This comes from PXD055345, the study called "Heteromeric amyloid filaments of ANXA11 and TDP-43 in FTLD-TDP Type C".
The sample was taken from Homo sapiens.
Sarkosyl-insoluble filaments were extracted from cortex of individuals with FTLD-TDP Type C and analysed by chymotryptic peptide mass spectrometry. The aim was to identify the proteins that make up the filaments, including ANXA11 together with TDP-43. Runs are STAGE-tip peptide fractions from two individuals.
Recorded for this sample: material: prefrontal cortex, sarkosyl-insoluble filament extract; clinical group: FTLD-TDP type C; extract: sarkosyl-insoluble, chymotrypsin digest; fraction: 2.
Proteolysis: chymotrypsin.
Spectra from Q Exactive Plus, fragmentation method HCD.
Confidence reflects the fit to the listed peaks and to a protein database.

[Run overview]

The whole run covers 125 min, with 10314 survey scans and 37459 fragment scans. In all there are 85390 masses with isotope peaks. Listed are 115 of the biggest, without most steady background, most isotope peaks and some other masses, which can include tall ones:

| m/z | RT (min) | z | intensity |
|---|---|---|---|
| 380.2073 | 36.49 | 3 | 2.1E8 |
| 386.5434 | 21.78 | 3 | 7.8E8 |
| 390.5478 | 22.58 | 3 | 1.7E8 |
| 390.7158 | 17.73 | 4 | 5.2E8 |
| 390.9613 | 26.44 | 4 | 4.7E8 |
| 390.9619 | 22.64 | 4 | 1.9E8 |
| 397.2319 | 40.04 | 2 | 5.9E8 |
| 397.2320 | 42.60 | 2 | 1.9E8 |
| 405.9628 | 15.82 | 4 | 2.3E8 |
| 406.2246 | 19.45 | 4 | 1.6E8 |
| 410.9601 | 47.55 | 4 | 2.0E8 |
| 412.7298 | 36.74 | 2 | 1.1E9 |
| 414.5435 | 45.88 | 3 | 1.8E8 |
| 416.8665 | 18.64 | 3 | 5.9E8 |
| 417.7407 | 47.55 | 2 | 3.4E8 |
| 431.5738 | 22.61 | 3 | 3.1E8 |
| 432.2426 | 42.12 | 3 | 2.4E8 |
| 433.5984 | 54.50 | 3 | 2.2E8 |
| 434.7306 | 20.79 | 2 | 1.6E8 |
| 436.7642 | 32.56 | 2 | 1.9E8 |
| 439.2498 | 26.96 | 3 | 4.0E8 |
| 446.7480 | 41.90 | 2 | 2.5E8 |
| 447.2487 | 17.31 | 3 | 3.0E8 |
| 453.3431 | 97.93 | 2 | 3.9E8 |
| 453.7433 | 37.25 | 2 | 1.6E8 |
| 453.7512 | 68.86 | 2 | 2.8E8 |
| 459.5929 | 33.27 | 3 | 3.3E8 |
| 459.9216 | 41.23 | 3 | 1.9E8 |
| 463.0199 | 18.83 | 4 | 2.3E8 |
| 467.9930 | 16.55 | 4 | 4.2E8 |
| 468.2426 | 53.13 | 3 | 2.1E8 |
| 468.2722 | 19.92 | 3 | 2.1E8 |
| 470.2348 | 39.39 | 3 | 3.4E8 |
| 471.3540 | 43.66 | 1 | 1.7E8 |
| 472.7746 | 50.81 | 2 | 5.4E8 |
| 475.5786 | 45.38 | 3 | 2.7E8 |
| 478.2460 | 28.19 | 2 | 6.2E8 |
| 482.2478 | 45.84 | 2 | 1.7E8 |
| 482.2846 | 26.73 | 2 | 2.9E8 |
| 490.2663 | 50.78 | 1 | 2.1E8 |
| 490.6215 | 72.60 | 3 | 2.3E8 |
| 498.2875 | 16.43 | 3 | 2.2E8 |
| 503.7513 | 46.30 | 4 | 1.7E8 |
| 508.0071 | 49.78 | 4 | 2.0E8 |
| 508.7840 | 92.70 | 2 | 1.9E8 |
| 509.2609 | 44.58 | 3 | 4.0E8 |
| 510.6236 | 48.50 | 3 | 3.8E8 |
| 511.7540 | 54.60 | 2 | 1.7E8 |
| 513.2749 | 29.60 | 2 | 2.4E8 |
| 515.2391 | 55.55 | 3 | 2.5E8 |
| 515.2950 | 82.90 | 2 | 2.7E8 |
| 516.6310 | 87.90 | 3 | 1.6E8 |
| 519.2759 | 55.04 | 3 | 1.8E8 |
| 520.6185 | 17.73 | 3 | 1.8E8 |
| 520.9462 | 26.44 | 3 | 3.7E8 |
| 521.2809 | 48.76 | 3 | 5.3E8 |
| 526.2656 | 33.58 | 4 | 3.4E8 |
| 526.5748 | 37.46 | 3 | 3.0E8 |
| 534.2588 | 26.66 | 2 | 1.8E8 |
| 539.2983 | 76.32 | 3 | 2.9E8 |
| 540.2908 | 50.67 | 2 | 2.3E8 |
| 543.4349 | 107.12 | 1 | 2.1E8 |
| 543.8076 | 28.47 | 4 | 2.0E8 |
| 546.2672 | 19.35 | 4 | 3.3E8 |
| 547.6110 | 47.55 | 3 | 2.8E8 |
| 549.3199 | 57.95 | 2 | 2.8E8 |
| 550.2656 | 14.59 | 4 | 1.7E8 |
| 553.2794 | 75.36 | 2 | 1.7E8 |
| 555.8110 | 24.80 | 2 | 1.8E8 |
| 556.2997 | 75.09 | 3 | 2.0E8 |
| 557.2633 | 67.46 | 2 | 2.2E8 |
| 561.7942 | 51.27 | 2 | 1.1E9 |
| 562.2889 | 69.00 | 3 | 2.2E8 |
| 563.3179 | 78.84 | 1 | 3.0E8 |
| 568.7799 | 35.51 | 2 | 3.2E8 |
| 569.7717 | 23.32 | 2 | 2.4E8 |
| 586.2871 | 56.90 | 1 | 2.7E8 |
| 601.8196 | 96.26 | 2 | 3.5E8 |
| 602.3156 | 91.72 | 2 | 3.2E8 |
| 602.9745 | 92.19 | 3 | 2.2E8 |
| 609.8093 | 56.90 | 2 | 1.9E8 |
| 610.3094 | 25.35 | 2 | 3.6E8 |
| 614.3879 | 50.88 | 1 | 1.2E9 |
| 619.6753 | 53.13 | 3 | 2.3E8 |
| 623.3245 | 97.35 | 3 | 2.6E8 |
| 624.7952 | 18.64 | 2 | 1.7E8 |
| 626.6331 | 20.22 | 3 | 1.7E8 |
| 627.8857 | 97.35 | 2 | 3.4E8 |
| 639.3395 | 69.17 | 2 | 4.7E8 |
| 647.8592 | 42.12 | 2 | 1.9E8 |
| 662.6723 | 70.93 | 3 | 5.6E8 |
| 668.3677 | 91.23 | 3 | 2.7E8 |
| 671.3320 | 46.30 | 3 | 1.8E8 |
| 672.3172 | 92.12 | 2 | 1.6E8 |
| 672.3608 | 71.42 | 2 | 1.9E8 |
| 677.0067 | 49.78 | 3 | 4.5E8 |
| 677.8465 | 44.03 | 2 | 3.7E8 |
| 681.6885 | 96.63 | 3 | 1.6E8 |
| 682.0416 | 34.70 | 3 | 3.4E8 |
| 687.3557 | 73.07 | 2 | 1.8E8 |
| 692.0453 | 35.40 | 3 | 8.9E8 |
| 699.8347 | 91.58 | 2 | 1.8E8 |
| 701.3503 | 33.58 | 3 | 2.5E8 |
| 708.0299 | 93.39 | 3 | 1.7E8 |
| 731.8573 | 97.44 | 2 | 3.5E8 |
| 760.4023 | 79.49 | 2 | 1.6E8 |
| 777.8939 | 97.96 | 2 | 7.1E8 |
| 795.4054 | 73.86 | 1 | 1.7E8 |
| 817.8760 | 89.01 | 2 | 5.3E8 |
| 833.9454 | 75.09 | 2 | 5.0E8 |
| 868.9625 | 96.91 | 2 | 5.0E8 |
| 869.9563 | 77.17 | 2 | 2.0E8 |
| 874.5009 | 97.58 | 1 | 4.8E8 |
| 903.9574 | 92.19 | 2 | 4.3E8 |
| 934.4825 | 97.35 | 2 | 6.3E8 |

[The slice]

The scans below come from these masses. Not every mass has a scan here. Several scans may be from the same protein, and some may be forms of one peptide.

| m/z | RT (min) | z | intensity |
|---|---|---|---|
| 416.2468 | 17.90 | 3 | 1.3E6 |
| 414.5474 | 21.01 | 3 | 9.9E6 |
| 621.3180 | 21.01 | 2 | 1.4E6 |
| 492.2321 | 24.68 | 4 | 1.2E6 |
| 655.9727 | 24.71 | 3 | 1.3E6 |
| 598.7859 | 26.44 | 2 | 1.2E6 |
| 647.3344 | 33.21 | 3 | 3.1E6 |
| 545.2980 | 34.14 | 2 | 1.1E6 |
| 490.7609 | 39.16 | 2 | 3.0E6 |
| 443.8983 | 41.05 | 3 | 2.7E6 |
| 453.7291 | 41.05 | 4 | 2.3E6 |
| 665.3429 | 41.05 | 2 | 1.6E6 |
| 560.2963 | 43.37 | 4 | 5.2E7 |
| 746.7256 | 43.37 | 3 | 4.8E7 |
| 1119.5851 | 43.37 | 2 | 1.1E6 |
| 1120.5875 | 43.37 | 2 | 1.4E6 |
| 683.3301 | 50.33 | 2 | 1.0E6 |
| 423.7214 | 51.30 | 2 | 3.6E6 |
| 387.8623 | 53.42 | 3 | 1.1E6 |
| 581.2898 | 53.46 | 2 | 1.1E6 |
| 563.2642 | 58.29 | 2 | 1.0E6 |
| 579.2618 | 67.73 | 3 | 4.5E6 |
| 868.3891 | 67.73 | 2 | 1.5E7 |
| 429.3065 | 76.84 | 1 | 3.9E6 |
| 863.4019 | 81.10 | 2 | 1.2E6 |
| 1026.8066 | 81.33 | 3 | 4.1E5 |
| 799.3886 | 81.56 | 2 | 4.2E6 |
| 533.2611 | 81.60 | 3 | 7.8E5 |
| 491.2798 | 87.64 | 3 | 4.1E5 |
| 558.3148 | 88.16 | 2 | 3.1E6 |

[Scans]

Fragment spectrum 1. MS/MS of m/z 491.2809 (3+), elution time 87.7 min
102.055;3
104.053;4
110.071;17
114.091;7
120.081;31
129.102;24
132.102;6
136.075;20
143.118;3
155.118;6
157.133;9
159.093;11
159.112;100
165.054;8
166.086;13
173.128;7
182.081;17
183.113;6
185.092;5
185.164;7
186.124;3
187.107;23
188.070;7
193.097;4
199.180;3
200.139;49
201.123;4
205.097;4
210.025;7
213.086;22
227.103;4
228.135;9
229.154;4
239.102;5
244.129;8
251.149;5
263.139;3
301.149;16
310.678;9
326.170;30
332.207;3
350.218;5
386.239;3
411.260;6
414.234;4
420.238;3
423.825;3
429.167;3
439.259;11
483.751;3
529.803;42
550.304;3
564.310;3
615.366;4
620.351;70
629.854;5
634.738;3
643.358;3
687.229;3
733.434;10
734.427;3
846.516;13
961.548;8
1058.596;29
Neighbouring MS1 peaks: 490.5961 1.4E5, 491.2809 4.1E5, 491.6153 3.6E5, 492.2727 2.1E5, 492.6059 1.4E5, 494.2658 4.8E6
Candidate peptides:
1) SVNIPDLLPGRKY (confidence 99%)
What each peak is: 182.081 = y1+ +Y; 620.351 = y5+; 310.678 = y5++; 733.434 = y6+ +L; 846.516 = y7+ +L; 961.548 = y8+ +D; 1058.596 = y9+ +P; 529.803 = y9++; 187.107 = b2+ +SV; 301.149 = b3+ +N; 414.234 = b4+ +I; 159.112 = a2+; 386.239 = a4+; 185.092 = internal PD-CO; 200.139 = internal NI-CO; 213.086 = internal PD; 228.135 = internal NI; 326.170 = internal IPD; 136.075 = Imm-Y

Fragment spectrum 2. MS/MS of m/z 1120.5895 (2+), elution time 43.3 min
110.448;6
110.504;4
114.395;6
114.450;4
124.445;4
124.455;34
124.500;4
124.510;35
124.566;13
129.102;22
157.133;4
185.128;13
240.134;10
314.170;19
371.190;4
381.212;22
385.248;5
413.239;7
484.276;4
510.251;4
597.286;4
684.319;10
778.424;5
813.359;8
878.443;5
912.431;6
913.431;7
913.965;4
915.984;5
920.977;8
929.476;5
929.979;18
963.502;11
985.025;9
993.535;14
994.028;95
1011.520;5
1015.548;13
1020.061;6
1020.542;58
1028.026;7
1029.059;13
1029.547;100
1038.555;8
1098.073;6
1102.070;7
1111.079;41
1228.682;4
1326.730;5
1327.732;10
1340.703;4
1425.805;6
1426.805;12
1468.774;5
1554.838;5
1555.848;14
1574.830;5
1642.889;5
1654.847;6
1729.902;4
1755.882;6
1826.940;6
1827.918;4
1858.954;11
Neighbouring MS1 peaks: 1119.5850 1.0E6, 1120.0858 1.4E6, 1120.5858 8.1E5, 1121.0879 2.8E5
Candidate peptides:
1) LAEVATGEKRATVVESSEKAY as its M+2 isotope (confidence 99%)
What each peak is: 381.212 = y3+ +KAY; 510.251 = y4+ +E; 597.286 = y5+ +S; 684.319 = y6+ +S; 813.359 = y7+ +E; 912.431 = y8+ +V; 185.128 = b2+ +LA; 314.170 = b3+ +E; 413.239 = b4+ +V; 484.276 = b5+ +A; 1326.730 = b13+; 1425.805 = b14+ +V; 1554.838 = b15+ +E; 929.476 = b18++ +SSE; 993.535 = b19++ +K; 1038.555 = b10-NH3+; 1020.542 = b20-NH3++; 157.133 = a2+; 1111.079 = precursor-NH3++; 371.190 = internal AEVA; 913.431 = y8+ iso1; 929.979 = b18++ iso1; 994.028 = b19++ iso1; 1327.732 = b13+ iso1; 1426.805 = b14+ iso1; 1555.848 = b15+ iso1

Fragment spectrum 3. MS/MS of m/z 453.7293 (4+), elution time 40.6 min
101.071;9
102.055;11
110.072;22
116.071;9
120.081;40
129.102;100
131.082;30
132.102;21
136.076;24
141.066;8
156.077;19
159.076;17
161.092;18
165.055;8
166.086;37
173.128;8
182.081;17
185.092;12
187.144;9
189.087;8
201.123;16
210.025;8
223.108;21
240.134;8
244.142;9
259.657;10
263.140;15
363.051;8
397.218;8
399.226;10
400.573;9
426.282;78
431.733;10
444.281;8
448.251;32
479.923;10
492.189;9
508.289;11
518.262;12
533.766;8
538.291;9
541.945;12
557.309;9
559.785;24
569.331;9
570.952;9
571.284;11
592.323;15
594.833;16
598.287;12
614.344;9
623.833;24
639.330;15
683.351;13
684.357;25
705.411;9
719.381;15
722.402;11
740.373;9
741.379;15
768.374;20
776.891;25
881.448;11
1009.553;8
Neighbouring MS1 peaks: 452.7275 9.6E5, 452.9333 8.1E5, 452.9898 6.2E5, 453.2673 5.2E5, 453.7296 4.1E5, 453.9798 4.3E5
Candidate peptides:
1) TSADGNEKKIEMVRAY (confidence 99%)
What each peak is: 182.081 = y1+ +Y; 508.289 = y4+ +VRA; 639.330 = y5+ +M; 768.374 = y6+ +E; 881.448 = y7+ +I; 1009.553 = y8+ +K; 569.331 = y9++ +K; 719.381 = y12++ +GNE; 479.923 = y12+++; 776.891 = y13++ +D; 518.262 = y13+++; 541.945 = y14+++ +A; 570.952 = y15+++ +S; 189.087 = b2+ +TS; 161.092 = a2+; 102.055 = Imm-E; 136.076 = Imm-Y; 571.284 = y15+++ iso1

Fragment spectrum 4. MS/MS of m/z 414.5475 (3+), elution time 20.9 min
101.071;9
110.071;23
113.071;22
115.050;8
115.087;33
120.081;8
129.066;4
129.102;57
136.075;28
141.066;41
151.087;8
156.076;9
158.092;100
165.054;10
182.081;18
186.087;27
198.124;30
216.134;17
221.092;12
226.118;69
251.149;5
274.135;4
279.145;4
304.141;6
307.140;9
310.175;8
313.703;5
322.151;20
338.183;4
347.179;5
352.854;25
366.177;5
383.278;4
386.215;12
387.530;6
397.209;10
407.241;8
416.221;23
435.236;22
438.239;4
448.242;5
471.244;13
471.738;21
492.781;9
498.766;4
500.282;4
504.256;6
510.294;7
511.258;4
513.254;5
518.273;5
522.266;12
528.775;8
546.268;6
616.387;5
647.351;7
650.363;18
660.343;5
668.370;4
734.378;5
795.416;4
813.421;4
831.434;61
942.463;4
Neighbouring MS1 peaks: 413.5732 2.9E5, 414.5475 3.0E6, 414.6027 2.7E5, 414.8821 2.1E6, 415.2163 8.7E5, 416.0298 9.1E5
Candidate peptides:
1) NAPQPSHISKY (confidence 99%)
What each peak is: 182.081 = y1+ +Y; 310.175 = y2+ +K; 397.209 = y3+ +S; 510.294 = y4+ +I; 647.351 = y5+ +H; 734.378 = y6+ +S; 831.434 = y7+ +P; 416.221 = y7++; 528.775 = y9++ +PQ; 352.854 = y9+++; 186.087 = b2+ +NA; 813.421 = y7-H2O+; 942.463 = y8-NH3+; 471.244 = y8-H2O++; 471.738 = y8-NH3++; 522.266 = b10-NH3++; 158.092 = a2+; 198.124 = internal PQ-CO; 216.134 = internal SK; 226.118 = internal PQ; 251.149 = internal HI; 304.141 = internal PSH-H2O; 322.151 = internal PSH; 338.183 = internal SHI; 435.236 = internal PSHI; 650.363 = internal PSHISK; 660.343 = internal PQPSHI; 101.071 = Imm-Q; 110.071 = Imm-H; 136.075 = Imm-Y

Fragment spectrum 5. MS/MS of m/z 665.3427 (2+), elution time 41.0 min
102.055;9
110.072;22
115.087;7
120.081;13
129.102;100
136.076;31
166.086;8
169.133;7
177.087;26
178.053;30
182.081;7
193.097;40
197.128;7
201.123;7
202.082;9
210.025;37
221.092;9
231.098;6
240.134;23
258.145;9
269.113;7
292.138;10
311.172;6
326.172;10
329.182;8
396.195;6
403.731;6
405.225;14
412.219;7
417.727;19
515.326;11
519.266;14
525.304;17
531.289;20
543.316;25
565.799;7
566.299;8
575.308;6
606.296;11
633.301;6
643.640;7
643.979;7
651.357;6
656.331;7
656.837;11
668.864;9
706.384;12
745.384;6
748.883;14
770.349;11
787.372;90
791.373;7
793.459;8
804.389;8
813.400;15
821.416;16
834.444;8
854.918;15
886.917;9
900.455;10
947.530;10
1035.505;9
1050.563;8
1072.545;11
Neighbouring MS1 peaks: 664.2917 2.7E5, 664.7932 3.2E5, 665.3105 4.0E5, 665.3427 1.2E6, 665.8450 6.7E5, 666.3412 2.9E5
Candidate peptides:
1) KEATIPGHLNSY (confidence 99%)
What each peak is: 182.081 = y1+ +Y; 269.113 = y2+ +S; 633.301 = y5+ +HLN; 787.372 = y7+ +PG; 900.455 = y8+ +I; 1072.545 = y10+ +AT; 258.145 = b2+ +KE; 329.182 = b3+ +A; 543.316 = b5+ +TI; 834.444 = b8+ +PGH; 417.727 = b8++; 947.530 = b9+ +L; 531.289 = b10++ +N; 770.349 = y7-NH3+; 240.134 = b2-H2O+; 311.172 = b3-H2O+; 412.219 = b4-H2O+; 525.304 = b5-H2O+; 565.799 = b11-H2O++; 566.299 = b11-NH3++; 656.331 = precursor-H2O++; 202.082 = internal NS; 292.138 = internal PGH; 405.225 = internal IPGH; 519.266 = internal PGHLN; 606.296 = internal PGHLNS; 102.055 = Imm-E; 110.072 = Imm-H; 136.076 = Imm-Y; 656.837 = precursor-H2O++ iso1

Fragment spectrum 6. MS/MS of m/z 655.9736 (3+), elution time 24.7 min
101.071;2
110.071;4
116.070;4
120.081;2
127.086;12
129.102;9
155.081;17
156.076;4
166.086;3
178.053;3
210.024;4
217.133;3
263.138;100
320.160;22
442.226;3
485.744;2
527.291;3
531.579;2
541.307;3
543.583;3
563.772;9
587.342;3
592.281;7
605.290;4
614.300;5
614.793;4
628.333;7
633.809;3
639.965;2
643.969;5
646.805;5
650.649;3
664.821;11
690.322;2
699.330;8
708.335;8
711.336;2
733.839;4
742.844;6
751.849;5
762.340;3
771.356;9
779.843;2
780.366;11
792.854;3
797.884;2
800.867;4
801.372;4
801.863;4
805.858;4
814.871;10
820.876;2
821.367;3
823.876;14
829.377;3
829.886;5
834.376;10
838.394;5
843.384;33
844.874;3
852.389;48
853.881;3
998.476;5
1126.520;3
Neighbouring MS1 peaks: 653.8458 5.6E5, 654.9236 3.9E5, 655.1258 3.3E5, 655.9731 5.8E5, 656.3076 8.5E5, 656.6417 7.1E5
Candidate peptides:
1) KC(cam)ERHTSVQTTSSGSGPF (confidence 99%)
What each peak is: 166.086 = y1+ +F; 263.138 = y2+ +P; 320.160 = y3+ +G; 711.336 = b5+; 998.476 = b8+ +TSV; 563.772 = b9++ +Q; 614.300 = b10++ +T; 664.821 = b11++ +T; 708.335 = b12++ +S; 751.849 = b13++ +S; 780.366 = b14++ +G; 823.876 = b15++ +S; 852.389 = b16++ +G; 605.290 = b10-H2O++; 699.330 = b12-H2O++; 742.844 = b13-H2O++; 771.356 = b14-H2O++; 814.871 = b15-H2O++; 843.384 = b16-H2O++; 127.086 = internal GP-CO; 155.081 = internal GP; 101.071 = Imm-Q; 110.071 = Imm-H; 120.081 = Imm-F

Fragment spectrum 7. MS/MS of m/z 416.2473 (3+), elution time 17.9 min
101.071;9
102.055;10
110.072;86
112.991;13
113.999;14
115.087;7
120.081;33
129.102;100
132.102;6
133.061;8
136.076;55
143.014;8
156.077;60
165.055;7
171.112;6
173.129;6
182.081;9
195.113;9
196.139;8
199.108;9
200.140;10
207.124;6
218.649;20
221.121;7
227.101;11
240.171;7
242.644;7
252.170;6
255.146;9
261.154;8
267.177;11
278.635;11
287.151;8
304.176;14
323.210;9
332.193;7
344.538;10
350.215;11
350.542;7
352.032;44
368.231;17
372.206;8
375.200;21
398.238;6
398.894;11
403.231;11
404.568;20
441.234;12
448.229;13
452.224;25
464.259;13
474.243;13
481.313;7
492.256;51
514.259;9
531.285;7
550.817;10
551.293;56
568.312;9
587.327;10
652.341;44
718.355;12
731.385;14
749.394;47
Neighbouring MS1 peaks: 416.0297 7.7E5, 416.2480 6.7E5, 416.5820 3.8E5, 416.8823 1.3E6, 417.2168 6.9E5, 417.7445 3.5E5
Candidate peptides:
1) KKLQPTVRNY (confidence 99%)
What each peak is: 182.081 = y1+ +Y; 452.224 = y3+ +RN; 551.293 = y4+ +V; 652.341 = y5+ +T; 749.394 = y6+ +P; 375.200 = y6++; 129.102 = b2++ +KK; 731.385 = y6-H2O+; 550.817 = y9-H2O++; 240.171 = b2-NH3+; 481.313 = b4-NH3+; 101.071 = Imm-Q; 136.076 = Imm-Y

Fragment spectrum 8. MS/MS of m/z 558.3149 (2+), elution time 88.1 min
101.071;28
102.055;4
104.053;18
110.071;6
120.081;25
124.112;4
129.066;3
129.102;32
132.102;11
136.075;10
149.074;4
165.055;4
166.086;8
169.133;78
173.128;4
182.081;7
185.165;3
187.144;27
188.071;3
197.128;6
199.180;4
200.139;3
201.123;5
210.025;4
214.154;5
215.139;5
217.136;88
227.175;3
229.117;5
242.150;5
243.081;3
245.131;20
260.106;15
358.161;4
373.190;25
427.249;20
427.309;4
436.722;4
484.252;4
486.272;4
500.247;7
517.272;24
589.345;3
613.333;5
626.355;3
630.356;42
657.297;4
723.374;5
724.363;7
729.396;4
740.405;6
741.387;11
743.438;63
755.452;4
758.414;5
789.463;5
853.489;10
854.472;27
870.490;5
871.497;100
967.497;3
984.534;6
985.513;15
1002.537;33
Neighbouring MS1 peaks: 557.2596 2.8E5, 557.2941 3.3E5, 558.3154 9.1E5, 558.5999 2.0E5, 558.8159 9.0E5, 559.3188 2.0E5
Candidate peptides:
1) IMQLLRDNL (confidence 99%)
What each peak is: 132.102 = y1+ +L; 517.272 = y4+ +RDN; 630.356 = y5+ +L; 743.438 = y6+ +L; 871.497 = y7+ +Q; 1002.537 = y8+ +M; 245.131 = b2+ +IM; 373.190 = b3+ +Q; 486.272 = b4+ +L; 755.452 = b6+ +LR; 870.490 = b7+ +D; 984.534 = b8+ +N; 229.117 = y2-NH3+; 500.247 = y4-NH3+; 613.333 = y5-NH3+; 853.489 = y7-H2O+; 854.472 = y7-NH3+; 427.249 = y7-H2O++; 985.513 = y8-NH3+; 967.497 = b8-NH3+; 484.252 = b8-NH3++; 217.136 = a2+; 199.180 = internal LL-CO; 214.154 = internal QL-CO; 227.175 = internal LL; 242.150 = internal QL; 260.106 = internal MQ; 101.071 = Imm-Q; 104.053 = Imm-M

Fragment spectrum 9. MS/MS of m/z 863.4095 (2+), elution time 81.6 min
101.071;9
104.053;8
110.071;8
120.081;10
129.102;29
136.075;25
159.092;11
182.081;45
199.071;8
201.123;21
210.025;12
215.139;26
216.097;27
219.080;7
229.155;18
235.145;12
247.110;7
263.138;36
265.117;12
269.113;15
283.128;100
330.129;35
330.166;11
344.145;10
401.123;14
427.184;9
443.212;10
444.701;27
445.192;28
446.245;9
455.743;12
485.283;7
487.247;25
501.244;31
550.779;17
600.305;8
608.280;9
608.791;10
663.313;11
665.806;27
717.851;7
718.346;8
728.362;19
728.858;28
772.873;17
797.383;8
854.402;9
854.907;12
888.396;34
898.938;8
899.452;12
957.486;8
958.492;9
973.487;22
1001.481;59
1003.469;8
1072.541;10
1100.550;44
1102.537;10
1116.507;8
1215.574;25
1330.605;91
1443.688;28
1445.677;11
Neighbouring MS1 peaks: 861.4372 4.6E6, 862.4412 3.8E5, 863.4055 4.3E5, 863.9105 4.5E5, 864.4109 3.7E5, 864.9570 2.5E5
Candidate peptides:
1) SQLRDQC(cam)IVDDITY (confidence 99%)
What each peak is: 182.081 = y1+ +Y; 283.128 = y2+ +T; 216.097 = b2+ +SQ; 485.283 = b4+ +LR; 600.305 = b5+ +D; 728.362 = b6+ +Q; 888.396 = b7+ +C(cam); 444.701 = b7++; 1001.481 = b8+ +I; 501.244 = b8++; 1100.550 = b9+ +V; 550.779 = b9++; 1215.574 = b10+ +D; 1330.605 = b11+ +D; 665.806 = b11++; 1443.688 = b12+ +I; 772.873 = b13++ +T; 265.117 = y2-H2O+; 199.071 = b2-NH3+; 973.487 = a8+; 854.402 = precursor-H2O++; 215.139 = internal IT; 330.129 = internal VDD; 330.166 = internal DIT; 344.145 = internal DDI; 443.212 = internal IVDD; 445.192 = internal DDIT; 101.071 = Imm-Q; 136.075 = Imm-Y; 854.907 = precursor-H2O++ iso1

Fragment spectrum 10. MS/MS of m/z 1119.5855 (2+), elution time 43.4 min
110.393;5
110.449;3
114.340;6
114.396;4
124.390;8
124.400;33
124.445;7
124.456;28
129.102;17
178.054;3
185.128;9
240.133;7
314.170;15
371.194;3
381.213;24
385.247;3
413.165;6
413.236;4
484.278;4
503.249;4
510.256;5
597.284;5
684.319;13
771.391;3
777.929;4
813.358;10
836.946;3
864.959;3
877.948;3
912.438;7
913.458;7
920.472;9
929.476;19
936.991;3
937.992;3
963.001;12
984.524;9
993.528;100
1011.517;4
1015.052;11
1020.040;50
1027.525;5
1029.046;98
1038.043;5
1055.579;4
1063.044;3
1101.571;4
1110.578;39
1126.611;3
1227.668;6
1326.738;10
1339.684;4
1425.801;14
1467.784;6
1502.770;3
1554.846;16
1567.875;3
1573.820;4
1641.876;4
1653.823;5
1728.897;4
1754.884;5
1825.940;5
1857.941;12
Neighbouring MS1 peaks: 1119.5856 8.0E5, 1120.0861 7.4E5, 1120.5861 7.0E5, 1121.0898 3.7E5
Candidate peptides:
1) LAEVATGEKRATVVESSEKAY (confidence 99%)
What each peak is: 381.213 = y3+ +KAY; 510.256 = y4+ +E; 597.284 = y5+ +S; 684.319 = y6+ +S; 813.358 = y7+ +E; 912.438 = y8+ +V; 1011.517 = y9+ +V; 1339.684 = y12+ +RAT; 1467.784 = y13+ +K; 1653.823 = y15+ +GE; 1754.884 = y16+ +T; 877.948 = y16++; 1825.940 = y17+ +A; 913.458 = y17++; 963.001 = y18++ +V; 1027.525 = y19++ +E; 1063.044 = y20++ +A; 185.128 = b2+ +LA; 314.170 = b3+ +E; 413.236 = b4+ +V; 484.278 = b5+ +A; 771.391 = b8+ +TGE; 1055.579 = b10+ +KR; 1126.611 = b11+ +A; 1227.668 = b12+ +T; 1326.738 = b13+ +V; 1425.801 = b14+ +V; 1554.846 = b15+ +E; 777.929 = b15++; 1641.876 = b16+ +S; 1728.897 = b17+ +S; 864.959 = b17++; 1857.941 = b18+ +E; 929.476 = b18++; 993.528 = b19++ +K; 1029.046 = b20++ +A; 920.472 = b18-H2O++; 984.524 = b19-H2O++; 1020.040 = b20-H2O++; 385.247 = a4+; 1110.578 = precursor-H2O++; 371.194 = internal AEVA

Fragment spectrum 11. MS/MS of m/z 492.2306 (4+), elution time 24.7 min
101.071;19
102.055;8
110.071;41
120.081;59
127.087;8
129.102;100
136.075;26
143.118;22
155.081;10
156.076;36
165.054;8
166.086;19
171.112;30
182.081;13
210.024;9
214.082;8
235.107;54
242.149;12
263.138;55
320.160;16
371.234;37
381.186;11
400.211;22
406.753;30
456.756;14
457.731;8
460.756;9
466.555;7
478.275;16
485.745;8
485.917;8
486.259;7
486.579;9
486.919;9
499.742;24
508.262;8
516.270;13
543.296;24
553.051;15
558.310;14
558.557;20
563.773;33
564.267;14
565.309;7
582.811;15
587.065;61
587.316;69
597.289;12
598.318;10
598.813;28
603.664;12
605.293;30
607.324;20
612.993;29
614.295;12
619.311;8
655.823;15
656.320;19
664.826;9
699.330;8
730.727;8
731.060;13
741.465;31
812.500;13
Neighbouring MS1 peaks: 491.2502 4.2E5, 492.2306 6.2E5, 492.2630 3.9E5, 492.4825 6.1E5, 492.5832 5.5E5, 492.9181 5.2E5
The same neutral mass as scan 6, in a different charge state and at about the same time. Shared peaks include that scan's b9++, b10++, b11++, y1+, y2+ and y3+.
Candidate peptides:
1) KC(cam)ERHTSVQTTSSGSGPF (confidence 90%)
What each peak is: 166.086 = y1+ +F; 263.138 = y2+ +P; 320.160 = y3+ +G; 499.742 = b8++; 563.773 = b9++ +Q; 614.295 = b10++ +T; 664.826 = b11++ +T; 605.293 = b10-H2O++; 699.330 = b12-H2O++; 101.071 = Imm-Q; 102.055 = Imm-E; 110.071 = Imm-H; 120.081 = Imm-F

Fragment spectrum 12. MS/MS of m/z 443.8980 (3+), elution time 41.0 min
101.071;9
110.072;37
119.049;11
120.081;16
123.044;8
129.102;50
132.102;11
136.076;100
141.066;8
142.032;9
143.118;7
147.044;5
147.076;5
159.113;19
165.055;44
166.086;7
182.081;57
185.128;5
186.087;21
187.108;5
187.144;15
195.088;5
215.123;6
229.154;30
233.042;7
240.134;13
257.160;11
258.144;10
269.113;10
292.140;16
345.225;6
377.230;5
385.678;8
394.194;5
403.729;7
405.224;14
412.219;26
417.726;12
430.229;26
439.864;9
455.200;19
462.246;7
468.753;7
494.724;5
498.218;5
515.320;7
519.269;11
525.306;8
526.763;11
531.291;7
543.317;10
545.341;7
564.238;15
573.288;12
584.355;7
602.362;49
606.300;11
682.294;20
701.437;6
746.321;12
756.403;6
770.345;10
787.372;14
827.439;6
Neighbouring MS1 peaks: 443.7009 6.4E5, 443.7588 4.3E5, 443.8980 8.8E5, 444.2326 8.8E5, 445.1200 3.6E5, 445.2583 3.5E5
The same neutral mass as scan 5, at another charge and at about the same time. Shared peaks include that scan's b2+, b5+, b8++, b10++, y1+, y2+ and y7+.
Candidate peptides:
1) KEATIPGHLNSY (confidence 99%)
What each peak is: 182.081 = y1+ +Y; 269.113 = y2+ +S; 787.372 = y7+; 394.194 = y7++; 258.144 = b2+ +KE; 430.229 = b4+ +AT; 543.317 = b5+ +I; 417.726 = b8++ +PGH; 531.291 = b10++ +LN; 770.345 = y7-NH3+; 385.678 = y7-NH3++; 240.134 = b2-H2O+; 412.219 = b4-H2O+; 525.306 = b5-H2O+; 515.320 = a5+; 292.140 = internal PGH; 405.224 = internal IPGH; 519.269 = internal PGHLN; 606.300 = internal PGHLNS; 110.072 = Imm-H; 136.076 = Imm-Y

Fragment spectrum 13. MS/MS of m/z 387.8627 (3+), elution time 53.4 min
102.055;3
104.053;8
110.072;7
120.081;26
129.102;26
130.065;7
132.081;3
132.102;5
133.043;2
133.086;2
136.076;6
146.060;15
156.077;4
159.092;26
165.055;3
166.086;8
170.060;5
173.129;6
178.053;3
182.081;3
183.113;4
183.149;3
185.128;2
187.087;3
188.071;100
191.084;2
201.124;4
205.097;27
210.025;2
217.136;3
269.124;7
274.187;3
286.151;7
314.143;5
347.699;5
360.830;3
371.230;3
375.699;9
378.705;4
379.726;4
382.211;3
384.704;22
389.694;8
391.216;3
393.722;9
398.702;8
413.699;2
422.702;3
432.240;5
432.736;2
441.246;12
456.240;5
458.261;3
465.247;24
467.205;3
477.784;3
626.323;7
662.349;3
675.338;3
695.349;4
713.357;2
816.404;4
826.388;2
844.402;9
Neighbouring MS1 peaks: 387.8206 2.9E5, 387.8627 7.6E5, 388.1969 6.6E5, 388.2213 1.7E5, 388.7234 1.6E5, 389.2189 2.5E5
Candidate peptides:
1) ERPKDSMIW (confidence 95%)
What each peak is: 205.097 = y1+ +W; 286.151 = b2+ +ER; 626.323 = b5+ +PKD; 713.357 = b6+ +S; 844.402 = b7+ +M; 422.702 = b7++; 187.087 = y1-H2O+; 269.124 = b2-NH3+; 695.349 = b6-H2O+; 826.388 = b7-H2O+; 413.699 = b7-H2O++; 102.055 = a1+; 816.404 = a7+; 104.053 = Imm-M; 159.092 = Imm-W

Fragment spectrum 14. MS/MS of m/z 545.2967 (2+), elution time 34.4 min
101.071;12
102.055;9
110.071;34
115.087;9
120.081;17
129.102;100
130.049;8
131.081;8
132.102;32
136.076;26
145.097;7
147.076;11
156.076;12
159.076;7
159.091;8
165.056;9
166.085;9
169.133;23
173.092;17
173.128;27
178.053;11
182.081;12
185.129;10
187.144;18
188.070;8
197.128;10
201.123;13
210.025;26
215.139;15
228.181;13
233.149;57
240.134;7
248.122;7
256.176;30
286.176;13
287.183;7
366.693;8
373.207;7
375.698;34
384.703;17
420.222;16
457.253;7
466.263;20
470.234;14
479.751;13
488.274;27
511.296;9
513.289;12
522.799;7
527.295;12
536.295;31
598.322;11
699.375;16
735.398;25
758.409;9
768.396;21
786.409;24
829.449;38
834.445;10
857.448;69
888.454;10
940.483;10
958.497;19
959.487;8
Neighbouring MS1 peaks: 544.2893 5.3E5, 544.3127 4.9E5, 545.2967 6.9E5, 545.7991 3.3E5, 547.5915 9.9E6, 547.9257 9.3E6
Candidate peptides:
1) RVPGTSTSATL (confidence 98%)
What each peak is: 132.102 = y1+ +L; 233.149 = y2+ +T; 256.176 = b2+ +RV; 511.296 = b5+ +PGT; 598.322 = b6+ +S; 699.375 = b7+ +T; 786.409 = b8+ +S; 857.448 = b9+ +A; 958.497 = b10+ +T; 479.751 = b10++; 215.139 = y2-H2O+; 286.176 = y3-H2O+; 373.207 = y4-H2O+; 768.396 = b8-H2O+; 384.703 = b8-H2O++; 420.222 = b9-H2O++; 940.483 = b10-H2O+; 228.181 = a2+; 758.409 = a8+; 829.449 = a9+; 536.295 = precursor-H2O++

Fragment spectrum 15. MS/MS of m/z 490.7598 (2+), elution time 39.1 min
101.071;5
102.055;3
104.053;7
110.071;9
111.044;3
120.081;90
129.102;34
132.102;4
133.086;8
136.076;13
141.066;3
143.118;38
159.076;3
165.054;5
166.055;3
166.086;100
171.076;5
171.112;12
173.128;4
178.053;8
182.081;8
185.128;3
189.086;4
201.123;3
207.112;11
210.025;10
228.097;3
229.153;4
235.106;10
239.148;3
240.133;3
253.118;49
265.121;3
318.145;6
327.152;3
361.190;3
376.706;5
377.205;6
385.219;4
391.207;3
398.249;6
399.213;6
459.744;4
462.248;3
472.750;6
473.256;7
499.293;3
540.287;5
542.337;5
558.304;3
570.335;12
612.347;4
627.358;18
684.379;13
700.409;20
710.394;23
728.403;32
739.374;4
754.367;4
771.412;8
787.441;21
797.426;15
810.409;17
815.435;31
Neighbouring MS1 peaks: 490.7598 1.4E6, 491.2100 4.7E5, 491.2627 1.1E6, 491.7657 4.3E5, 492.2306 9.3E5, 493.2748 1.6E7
Candidate peptides:
1) GLARTAGTSF (confidence 99%)
What each peak is: 166.086 = y1+ +F; 253.118 = y2+ +S; 739.374 = y7+; 810.409 = y8+ +A; 462.248 = y9++ +L; 171.112 = b2+ +GL; 398.249 = b4+ +AR; 499.293 = b5+ +T; 570.335 = b6+ +A; 627.358 = b7+ +G; 728.403 = b8+ +T; 815.435 = b9+ +S; 235.106 = y2-H2O+; 710.394 = b8-H2O+; 797.426 = b9-H2O+; 399.213 = b9-H2O++; 143.118 = a2+; 542.337 = a6+; 700.409 = a8+; 787.441 = a9+; 141.066 = internal GT-H2O; 159.076 = internal GT; 171.076 = internal TS-H2O; 185.128 = internal LA; 189.086 = internal TS; 120.081 = Imm-F

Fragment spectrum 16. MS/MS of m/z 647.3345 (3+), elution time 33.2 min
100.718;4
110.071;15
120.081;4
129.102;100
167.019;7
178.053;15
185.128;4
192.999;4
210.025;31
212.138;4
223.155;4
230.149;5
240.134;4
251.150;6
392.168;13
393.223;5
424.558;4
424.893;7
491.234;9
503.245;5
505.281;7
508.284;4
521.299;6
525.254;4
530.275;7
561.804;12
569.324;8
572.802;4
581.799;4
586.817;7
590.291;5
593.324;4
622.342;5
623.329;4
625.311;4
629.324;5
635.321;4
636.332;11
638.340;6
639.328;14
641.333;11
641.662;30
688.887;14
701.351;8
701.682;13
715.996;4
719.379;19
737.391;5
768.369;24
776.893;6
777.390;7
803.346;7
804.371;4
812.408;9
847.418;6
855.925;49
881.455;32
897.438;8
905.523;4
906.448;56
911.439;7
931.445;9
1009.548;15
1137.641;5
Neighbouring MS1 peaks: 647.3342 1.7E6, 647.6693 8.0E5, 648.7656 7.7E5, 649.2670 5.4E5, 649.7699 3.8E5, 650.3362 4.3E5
Compared with scan 3, the neutral mass is about 128.09 Da heavier. Shared peaks include scan 3's y4+, y5+, y6+, y7+, y8+, y9++, y12++ and y13++.
Candidate peptides:
1) KTSADGNEKKIEMVRAY (confidence 99%)
What each peak is: 508.284 = y4+; 639.328 = y5+ +M; 768.369 = y6+ +E; 881.455 = y7+ +I; 1009.548 = y8+ +K; 505.281 = y8++; 1137.641 = y9+ +K; 569.324 = y9++; 719.379 = y12++ +GNE; 776.893 = y13++ +D; 812.408 = y14++ +A; 855.925 = y15++ +S; 906.448 = y16++ +T; 230.149 = b2+ +KT; 503.245 = b5+ +SAD; 803.346 = b8+ +GNE; 931.445 = b9+ +K; 530.275 = b10++ +K; 586.817 = b11++ +I; 847.418 = y15-NH3++; 897.438 = y16-H2O++; 212.138 = b2-H2O+; 641.333 = precursor-H2O+++; 641.662 = precursor-NH3+++; 777.390 = y13++ iso1

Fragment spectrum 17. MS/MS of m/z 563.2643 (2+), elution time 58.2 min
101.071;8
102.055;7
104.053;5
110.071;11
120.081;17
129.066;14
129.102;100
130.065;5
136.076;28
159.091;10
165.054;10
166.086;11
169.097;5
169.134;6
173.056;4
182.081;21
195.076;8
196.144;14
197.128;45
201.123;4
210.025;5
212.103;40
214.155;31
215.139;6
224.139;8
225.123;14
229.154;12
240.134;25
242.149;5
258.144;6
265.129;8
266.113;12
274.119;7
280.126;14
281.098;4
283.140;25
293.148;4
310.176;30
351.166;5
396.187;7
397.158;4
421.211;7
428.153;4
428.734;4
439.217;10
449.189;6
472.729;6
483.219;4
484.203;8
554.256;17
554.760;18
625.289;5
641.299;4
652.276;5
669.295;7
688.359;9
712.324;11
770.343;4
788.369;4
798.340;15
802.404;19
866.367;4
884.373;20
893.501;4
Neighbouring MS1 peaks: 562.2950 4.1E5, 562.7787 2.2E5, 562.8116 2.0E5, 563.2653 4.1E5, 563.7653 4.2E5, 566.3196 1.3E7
Candidate peptides:
1) QIGDSWEKY (confidence 99%)
What each peak is: 182.081 = y1+ +Y; 310.176 = y2+ +K; 439.217 = y3+ +E; 625.289 = y4+ +W; 712.324 = y5+ +S; 884.373 = y7+ +GD; 242.149 = b2+ +QI; 472.729 = b8++; 293.148 = y2-NH3+; 421.211 = y3-H2O+; 866.367 = y7-H2O+; 224.139 = b2-H2O+; 225.123 = b2-NH3+; 396.187 = b4-H2O+; 483.219 = b5-H2O+; 484.203 = b5-NH3+; 669.295 = b6-H2O+; 798.340 = b7-H2O+; 101.071 = a1+; 214.155 = a2+; 554.256 = precursor-H2O++; 102.055 = Imm-E; 136.076 = Imm-Y; 159.091 = Imm-W; 554.760 = precursor-H2O++ iso1

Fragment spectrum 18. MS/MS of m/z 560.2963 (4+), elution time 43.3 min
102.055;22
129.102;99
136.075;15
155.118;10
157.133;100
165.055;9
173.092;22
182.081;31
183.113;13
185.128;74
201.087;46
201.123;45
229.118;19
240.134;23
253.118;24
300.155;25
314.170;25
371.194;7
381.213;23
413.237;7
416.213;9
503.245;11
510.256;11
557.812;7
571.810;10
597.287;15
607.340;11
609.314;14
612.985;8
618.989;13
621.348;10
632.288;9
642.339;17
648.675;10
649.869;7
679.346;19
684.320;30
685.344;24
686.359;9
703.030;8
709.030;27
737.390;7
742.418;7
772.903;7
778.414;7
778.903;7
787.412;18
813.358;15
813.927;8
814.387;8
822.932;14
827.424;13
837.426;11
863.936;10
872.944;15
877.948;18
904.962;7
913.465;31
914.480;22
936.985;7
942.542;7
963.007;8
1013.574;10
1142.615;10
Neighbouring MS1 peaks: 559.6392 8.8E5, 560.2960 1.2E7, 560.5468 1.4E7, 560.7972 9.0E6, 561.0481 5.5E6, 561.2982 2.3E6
The same neutral mass as scan 10, at another charge and at about the same time. Recurring here: that scan's y3+, y4+, y5+, y6+, y7+, y16++, y17++ and y18++.
Candidate peptides:
1) LAEVATGEKRATVVESSEKAY (confidence 99%)
What each peak is: 182.081 = y1+ +Y; 253.118 = y2+ +A; 381.213 = y3+ +K; 510.256 = y4+ +E; 597.287 = y5+ +S; 684.320 = y6+ +S; 813.358 = y7+ +E; 827.424 = y15++; 877.948 = y16++ +T; 913.465 = y17++ +A; 609.314 = y17+++; 963.007 = y18++ +V; 685.344 = y19+++ +E; 709.030 = y20+++ +A; 185.128 = b2+ +LA; 314.170 = b3+ +E; 413.237 = b4+ +V; 642.339 = b7+ +ATG; 686.359 = b20+++; 904.962 = y17-NH3++; 157.133 = a2+; 173.092 = internal AT; 183.113 = internal TV-H2O; 201.087 = internal AE; 201.123 = internal TV; 229.118 = internal EV; 300.155 = internal AEV; 371.194 = internal AEVA; 416.213 = internal TGEK; 102.055 = Imm-E; 136.075 = Imm-Y

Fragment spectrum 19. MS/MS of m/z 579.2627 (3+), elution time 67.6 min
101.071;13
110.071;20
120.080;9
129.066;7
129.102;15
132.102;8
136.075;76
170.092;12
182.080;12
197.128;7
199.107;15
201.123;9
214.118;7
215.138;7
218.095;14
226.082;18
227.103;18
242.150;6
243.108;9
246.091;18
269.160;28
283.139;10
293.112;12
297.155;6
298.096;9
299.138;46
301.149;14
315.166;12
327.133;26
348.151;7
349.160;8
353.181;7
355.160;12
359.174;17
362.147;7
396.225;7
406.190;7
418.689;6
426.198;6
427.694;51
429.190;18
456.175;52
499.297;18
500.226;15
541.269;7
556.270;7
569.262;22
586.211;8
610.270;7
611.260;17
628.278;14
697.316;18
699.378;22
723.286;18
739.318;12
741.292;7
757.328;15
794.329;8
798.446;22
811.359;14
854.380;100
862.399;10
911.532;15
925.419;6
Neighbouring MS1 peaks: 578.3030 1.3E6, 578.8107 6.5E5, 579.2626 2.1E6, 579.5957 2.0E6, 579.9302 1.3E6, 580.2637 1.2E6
Candidate peptides:
1) YYEIQNAPEQAC(cam)HL (confidence 99%)
What each peak is: 132.102 = y1+ +L; 269.160 = y2+ +H; 429.190 = y3+ +C(cam); 500.226 = y4+ +A; 757.328 = y6+ +EQ; 854.380 = y7+ +P; 427.694 = y7++; 925.419 = y8+ +A; 327.133 = b2+ +YY; 456.175 = b3+ +E; 569.262 = b4+ +I; 697.316 = b5+ +Q; 811.359 = b6+ +N; 611.260 = y5-NH3+; 739.318 = y6-H2O+; 418.689 = y7-H2O++; 794.329 = b6-NH3+; 299.138 = a2+; 199.107 = internal PE-CO; 227.103 = internal PE; 242.150 = internal IQ; 243.108 = internal QN; 283.139 = internal NAP; 293.112 = internal YE; 298.096 = internal C(cam)H; 355.160 = internal PEQ; 426.198 = internal APEQ; 723.286 = internal PEQAC(cam)H; 101.071 = Imm-Q; 110.071 = Imm-H; 136.075 = Imm-Y

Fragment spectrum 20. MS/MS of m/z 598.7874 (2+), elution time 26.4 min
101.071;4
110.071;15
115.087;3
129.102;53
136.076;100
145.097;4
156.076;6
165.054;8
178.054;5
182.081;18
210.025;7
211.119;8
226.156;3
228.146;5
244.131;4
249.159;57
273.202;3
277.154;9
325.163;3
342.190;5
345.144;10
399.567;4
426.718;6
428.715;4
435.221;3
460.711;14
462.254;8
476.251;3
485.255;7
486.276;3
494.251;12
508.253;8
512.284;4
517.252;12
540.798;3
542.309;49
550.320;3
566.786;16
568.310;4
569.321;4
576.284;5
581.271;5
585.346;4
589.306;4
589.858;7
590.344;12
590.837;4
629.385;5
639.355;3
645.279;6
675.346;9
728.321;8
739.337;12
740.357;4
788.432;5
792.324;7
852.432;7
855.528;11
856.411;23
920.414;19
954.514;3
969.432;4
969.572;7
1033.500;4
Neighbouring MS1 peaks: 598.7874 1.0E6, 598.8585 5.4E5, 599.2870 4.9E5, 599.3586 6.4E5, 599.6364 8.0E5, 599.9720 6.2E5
Candidate peptides:
1) YLKM(ox)KGDYY (confidence 99%)
What each peak is: 182.081 = y1+ +Y; 345.144 = y2+ +Y; 645.279 = y5+ +KGD; 792.324 = y6+ +M(ox); 920.414 = y7+ +K; 460.711 = y7++; 1033.500 = y8+ +L; 517.252 = y8++; 277.154 = b2+ +YL; 852.432 = b7+; 426.718 = b7++; 508.253 = b8++ +Y; 728.321 = y6-CH4SO+; 428.715 = y7-CH4SO++; 485.255 = y8-CH4SO++; 788.432 = b7-CH4SO+; 249.159 = a2+; 566.786 = precursor-CH4SO++; 136.076 = Imm-Y

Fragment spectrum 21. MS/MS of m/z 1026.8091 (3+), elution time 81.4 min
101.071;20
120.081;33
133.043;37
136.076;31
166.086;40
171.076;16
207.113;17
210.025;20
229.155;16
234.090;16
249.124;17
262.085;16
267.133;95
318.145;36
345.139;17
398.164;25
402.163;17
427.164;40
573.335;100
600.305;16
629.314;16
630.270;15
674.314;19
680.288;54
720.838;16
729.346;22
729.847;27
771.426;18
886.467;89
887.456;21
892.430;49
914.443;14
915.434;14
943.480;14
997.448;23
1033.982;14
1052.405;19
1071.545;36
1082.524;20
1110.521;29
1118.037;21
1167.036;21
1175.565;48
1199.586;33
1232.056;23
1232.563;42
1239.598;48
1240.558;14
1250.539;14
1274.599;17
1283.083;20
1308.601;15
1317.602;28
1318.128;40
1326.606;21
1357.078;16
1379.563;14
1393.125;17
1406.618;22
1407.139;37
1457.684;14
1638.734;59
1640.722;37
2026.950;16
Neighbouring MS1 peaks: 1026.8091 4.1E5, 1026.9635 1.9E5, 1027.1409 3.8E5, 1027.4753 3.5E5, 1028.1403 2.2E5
Candidate peptides:
1) RITTTPTN(deam)GQQGNSLEEVVHADQSSC(cam)TF (confidence 98%)
What each peak is: 166.086 = y1+ +F; 267.133 = y2+ +T; 427.164 = y3+ +C(cam); 1052.405 = y9+; 1250.539 = y11+ +VV; 1379.563 = y12+ +E; 573.335 = b5+; 771.426 = b7+ +PT; 886.467 = b8+ +N(deam); 943.480 = b9+ +G; 1071.545 = b10+ +Q; 1199.586 = b11+ +Q; 600.305 = b11++; 1457.684 = b14+ +GNS; 729.346 = b14++; 1082.524 = b20++; 1118.037 = b21++ +A; 1175.565 = b22++ +D; 1239.598 = b23++ +Q; 1283.083 = b24++ +S; 1326.606 = b25++ +S; 1406.618 = b26++ +C(cam); 249.124 = y2-H2O+; 720.838 = b14-NH3++; 1167.036 = b22-NH3++; 1274.599 = b24-NH3++; 1317.602 = b25-H2O++; 1318.128 = b25-NH3++; 234.090 = internal C(cam)T-CO; 262.085 = internal C(cam)T; 402.163 = internal TN(deam)GQ; 101.071 = Imm-Q; 120.081 = Imm-F; 133.043 = Imm-C(cam); 729.847 = b14++ iso1

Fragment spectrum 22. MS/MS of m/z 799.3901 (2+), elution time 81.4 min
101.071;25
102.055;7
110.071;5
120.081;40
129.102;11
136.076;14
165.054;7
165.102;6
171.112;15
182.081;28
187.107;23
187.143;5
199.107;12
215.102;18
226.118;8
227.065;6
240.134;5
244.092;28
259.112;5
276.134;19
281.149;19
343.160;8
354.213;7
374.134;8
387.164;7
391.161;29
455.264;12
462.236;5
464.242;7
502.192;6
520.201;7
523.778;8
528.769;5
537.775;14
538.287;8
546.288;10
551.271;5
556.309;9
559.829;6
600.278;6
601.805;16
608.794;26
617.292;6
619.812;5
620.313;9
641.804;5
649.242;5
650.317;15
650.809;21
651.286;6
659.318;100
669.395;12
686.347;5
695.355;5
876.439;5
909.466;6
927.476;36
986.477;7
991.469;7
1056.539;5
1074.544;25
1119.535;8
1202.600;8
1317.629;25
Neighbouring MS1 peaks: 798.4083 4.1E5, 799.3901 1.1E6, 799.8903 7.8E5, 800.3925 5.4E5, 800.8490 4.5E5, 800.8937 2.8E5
Candidate peptides:
1) TPQKTLEEFQDVY (confidence 99%)
What each peak is: 182.081 = y1+ +Y; 281.149 = y2+ +V; 199.107 = b2+ +TP; 455.264 = b4+ +QK; 556.309 = b5+ +T; 669.395 = b6+ +L; 927.476 = b8+ +EE; 464.242 = b8++; 1074.544 = b9+ +F; 537.775 = b9++; 1202.600 = b10+ +Q; 601.805 = b10++; 1317.629 = b11+ +D; 659.318 = b11++; 909.466 = b8-H2O+; 1056.539 = b9-H2O+; 528.769 = b9-H2O++; 650.317 = b11-H2O++; 650.809 = b11-NH3++; 171.112 = a2+; 187.107 = internal DV-CO; 215.102 = internal DV; 226.118 = internal PQ; 244.092 = internal QD; 276.134 = internal FQ; 343.160 = internal QDV; 354.213 = internal PQK; 391.161 = internal FQD; 520.201 = internal EFQD; 101.071 = Imm-Q; 102.055 = Imm-E; 120.081 = Imm-F; 136.076 = Imm-Y

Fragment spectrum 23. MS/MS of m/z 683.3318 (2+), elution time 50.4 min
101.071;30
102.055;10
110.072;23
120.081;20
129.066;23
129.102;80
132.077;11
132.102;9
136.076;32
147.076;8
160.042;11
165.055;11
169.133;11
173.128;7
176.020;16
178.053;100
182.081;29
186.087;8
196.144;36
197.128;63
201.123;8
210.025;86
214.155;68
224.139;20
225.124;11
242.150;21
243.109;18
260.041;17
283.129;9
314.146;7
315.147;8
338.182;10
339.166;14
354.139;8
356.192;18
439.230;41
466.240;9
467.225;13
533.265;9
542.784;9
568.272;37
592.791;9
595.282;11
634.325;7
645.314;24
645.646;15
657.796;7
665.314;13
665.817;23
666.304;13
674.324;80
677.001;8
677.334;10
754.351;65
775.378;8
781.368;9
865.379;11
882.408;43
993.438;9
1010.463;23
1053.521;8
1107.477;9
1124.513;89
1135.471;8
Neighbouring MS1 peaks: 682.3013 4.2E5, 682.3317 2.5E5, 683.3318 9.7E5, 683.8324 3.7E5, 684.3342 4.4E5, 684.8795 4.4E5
Candidate peptides:
1) QINQQWERTY (confidence 99%)
What each peak is: 182.081 = y1+ +Y; 283.129 = y2+ +T; 439.230 = y3+ +R; 568.272 = y4+ +E; 754.351 = y5+ +W; 882.408 = y6+ +Q; 1010.463 = y7+ +Q; 1124.513 = y8+ +N; 242.150 = b2+ +QI; 356.192 = b3+ +N; 592.791 = b9++; 865.379 = y6-NH3+; 993.438 = y7-NH3+; 1107.477 = y8-NH3+; 224.139 = b2-H2O+; 225.124 = b2-NH3+; 338.182 = b3-H2O+; 339.166 = b3-NH3+; 466.240 = b4-H2O+; 467.225 = b4-NH3+; 595.282 = b5-NH3+; 781.368 = b6-NH3+; 533.265 = b8-H2O++; 101.071 = a1+; 214.155 = a2+; 674.324 = precursor-H2O++; 243.109 = internal NQ; 315.147 = internal QW; 102.055 = Imm-E; 136.076 = Imm-Y

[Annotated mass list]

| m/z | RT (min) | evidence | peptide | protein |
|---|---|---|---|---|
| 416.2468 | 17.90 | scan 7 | KKLQPTVRNY | MAPK10 (or a close relative) |
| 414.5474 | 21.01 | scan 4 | NAPQPSHISKY | FN1 |
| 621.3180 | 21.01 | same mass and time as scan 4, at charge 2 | NAPQPSHISKY | FN1 |
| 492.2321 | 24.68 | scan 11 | KC(cam)ERHTSVQTTSSGSGPF | FN1 |
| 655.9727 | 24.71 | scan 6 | KC(cam)ERHTSVQTTSSGSGPF | FN1 |
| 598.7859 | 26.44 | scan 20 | YLKM(ox)KGDYY | YWHAG (or a close relative) |
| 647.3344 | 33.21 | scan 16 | KTSADGNEKKIEMVRAY | YWHAG |
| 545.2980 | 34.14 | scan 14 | RVPGTSTSATL | FN1 |
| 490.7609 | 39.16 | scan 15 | GLARTAGTSF | MAPK10 (or a close relative) |
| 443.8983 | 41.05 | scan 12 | KEATIPGHLNSY | FN1 |
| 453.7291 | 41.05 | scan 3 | TSADGNEKKIEMVRAY | YWHAG |
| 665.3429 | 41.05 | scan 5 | KEATIPGHLNSY | FN1 |
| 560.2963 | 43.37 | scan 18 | LAEVATGEKRATVVESSEKAY | YWHAG |
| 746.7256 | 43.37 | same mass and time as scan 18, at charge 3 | LAEVATGEKRATVVESSEKAY | YWHAG |
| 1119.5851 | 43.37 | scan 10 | LAEVATGEKRATVVESSEKAY | YWHAG |
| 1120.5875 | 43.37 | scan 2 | LAEVATGEKRATVVESSEKAY as its M+2 isotope | YWHAG |
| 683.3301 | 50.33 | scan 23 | QINQQWERTY | FN1 |
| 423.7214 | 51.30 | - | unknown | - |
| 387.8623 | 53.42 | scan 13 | ERPKDSMIW | FN1 |
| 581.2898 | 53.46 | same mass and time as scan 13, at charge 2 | ERPKDSMIW | FN1 |
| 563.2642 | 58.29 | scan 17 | QIGDSWEKY | FN1 |
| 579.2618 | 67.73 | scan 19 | YYEIQNAPEQAC(cam)HL | YWHAG |
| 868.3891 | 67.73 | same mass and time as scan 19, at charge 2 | YYEIQNAPEQAC(cam)HL | YWHAG |
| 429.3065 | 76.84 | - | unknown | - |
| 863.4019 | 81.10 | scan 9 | SQLRDQC(cam)IVDDITY | FN1 |
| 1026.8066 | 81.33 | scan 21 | RITTTPTN(deam)GQQGNSLEEVVHADQSSC(cam)TF | FN1 |
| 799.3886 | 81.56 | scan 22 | TPQKTLEEFQDVY | MAPK10 (or a close relative) |
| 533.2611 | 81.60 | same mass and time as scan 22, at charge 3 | TPQKTLEEFQDVY | MAPK10 (or a close relative) |
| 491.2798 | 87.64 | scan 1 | SVNIPDLLPGRKY | FN1 |
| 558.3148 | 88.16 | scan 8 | IMQLLRDNL | YWHAG (or a close relative) |

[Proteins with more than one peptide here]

- Scans 1, 4, 5, 6, 9, 11, 12, 13, 14, 17, 21 and 23: 10 peptides of Fibronectin (FN1, P02751). These scans cover residues 60-69, 113-121, 269-286, 512-525, 571-579, 631-641, 655-666, 774-786, 1207-1234 and 2240-2250 of its 2477 residues.
- Scans 2, 3, 8, 10, 16, 18, 19 and 20: 6 peptides of 14-3-3 protein gamma (YWHAG, P61981). These scans cover residues 69-85, 123-131, 134-154, 183-196 and 222-230 of its 247 residues. 2 of the peptides could also come from a close relative.
- Scans 7, 15 and 22: 3 peptides of Mitogen-activated protein kinase 10 (MAPK10, P53779). These scans cover residues 131-143, 209-218 and 288-297 of its 464 residues. Each could also come from a close relative.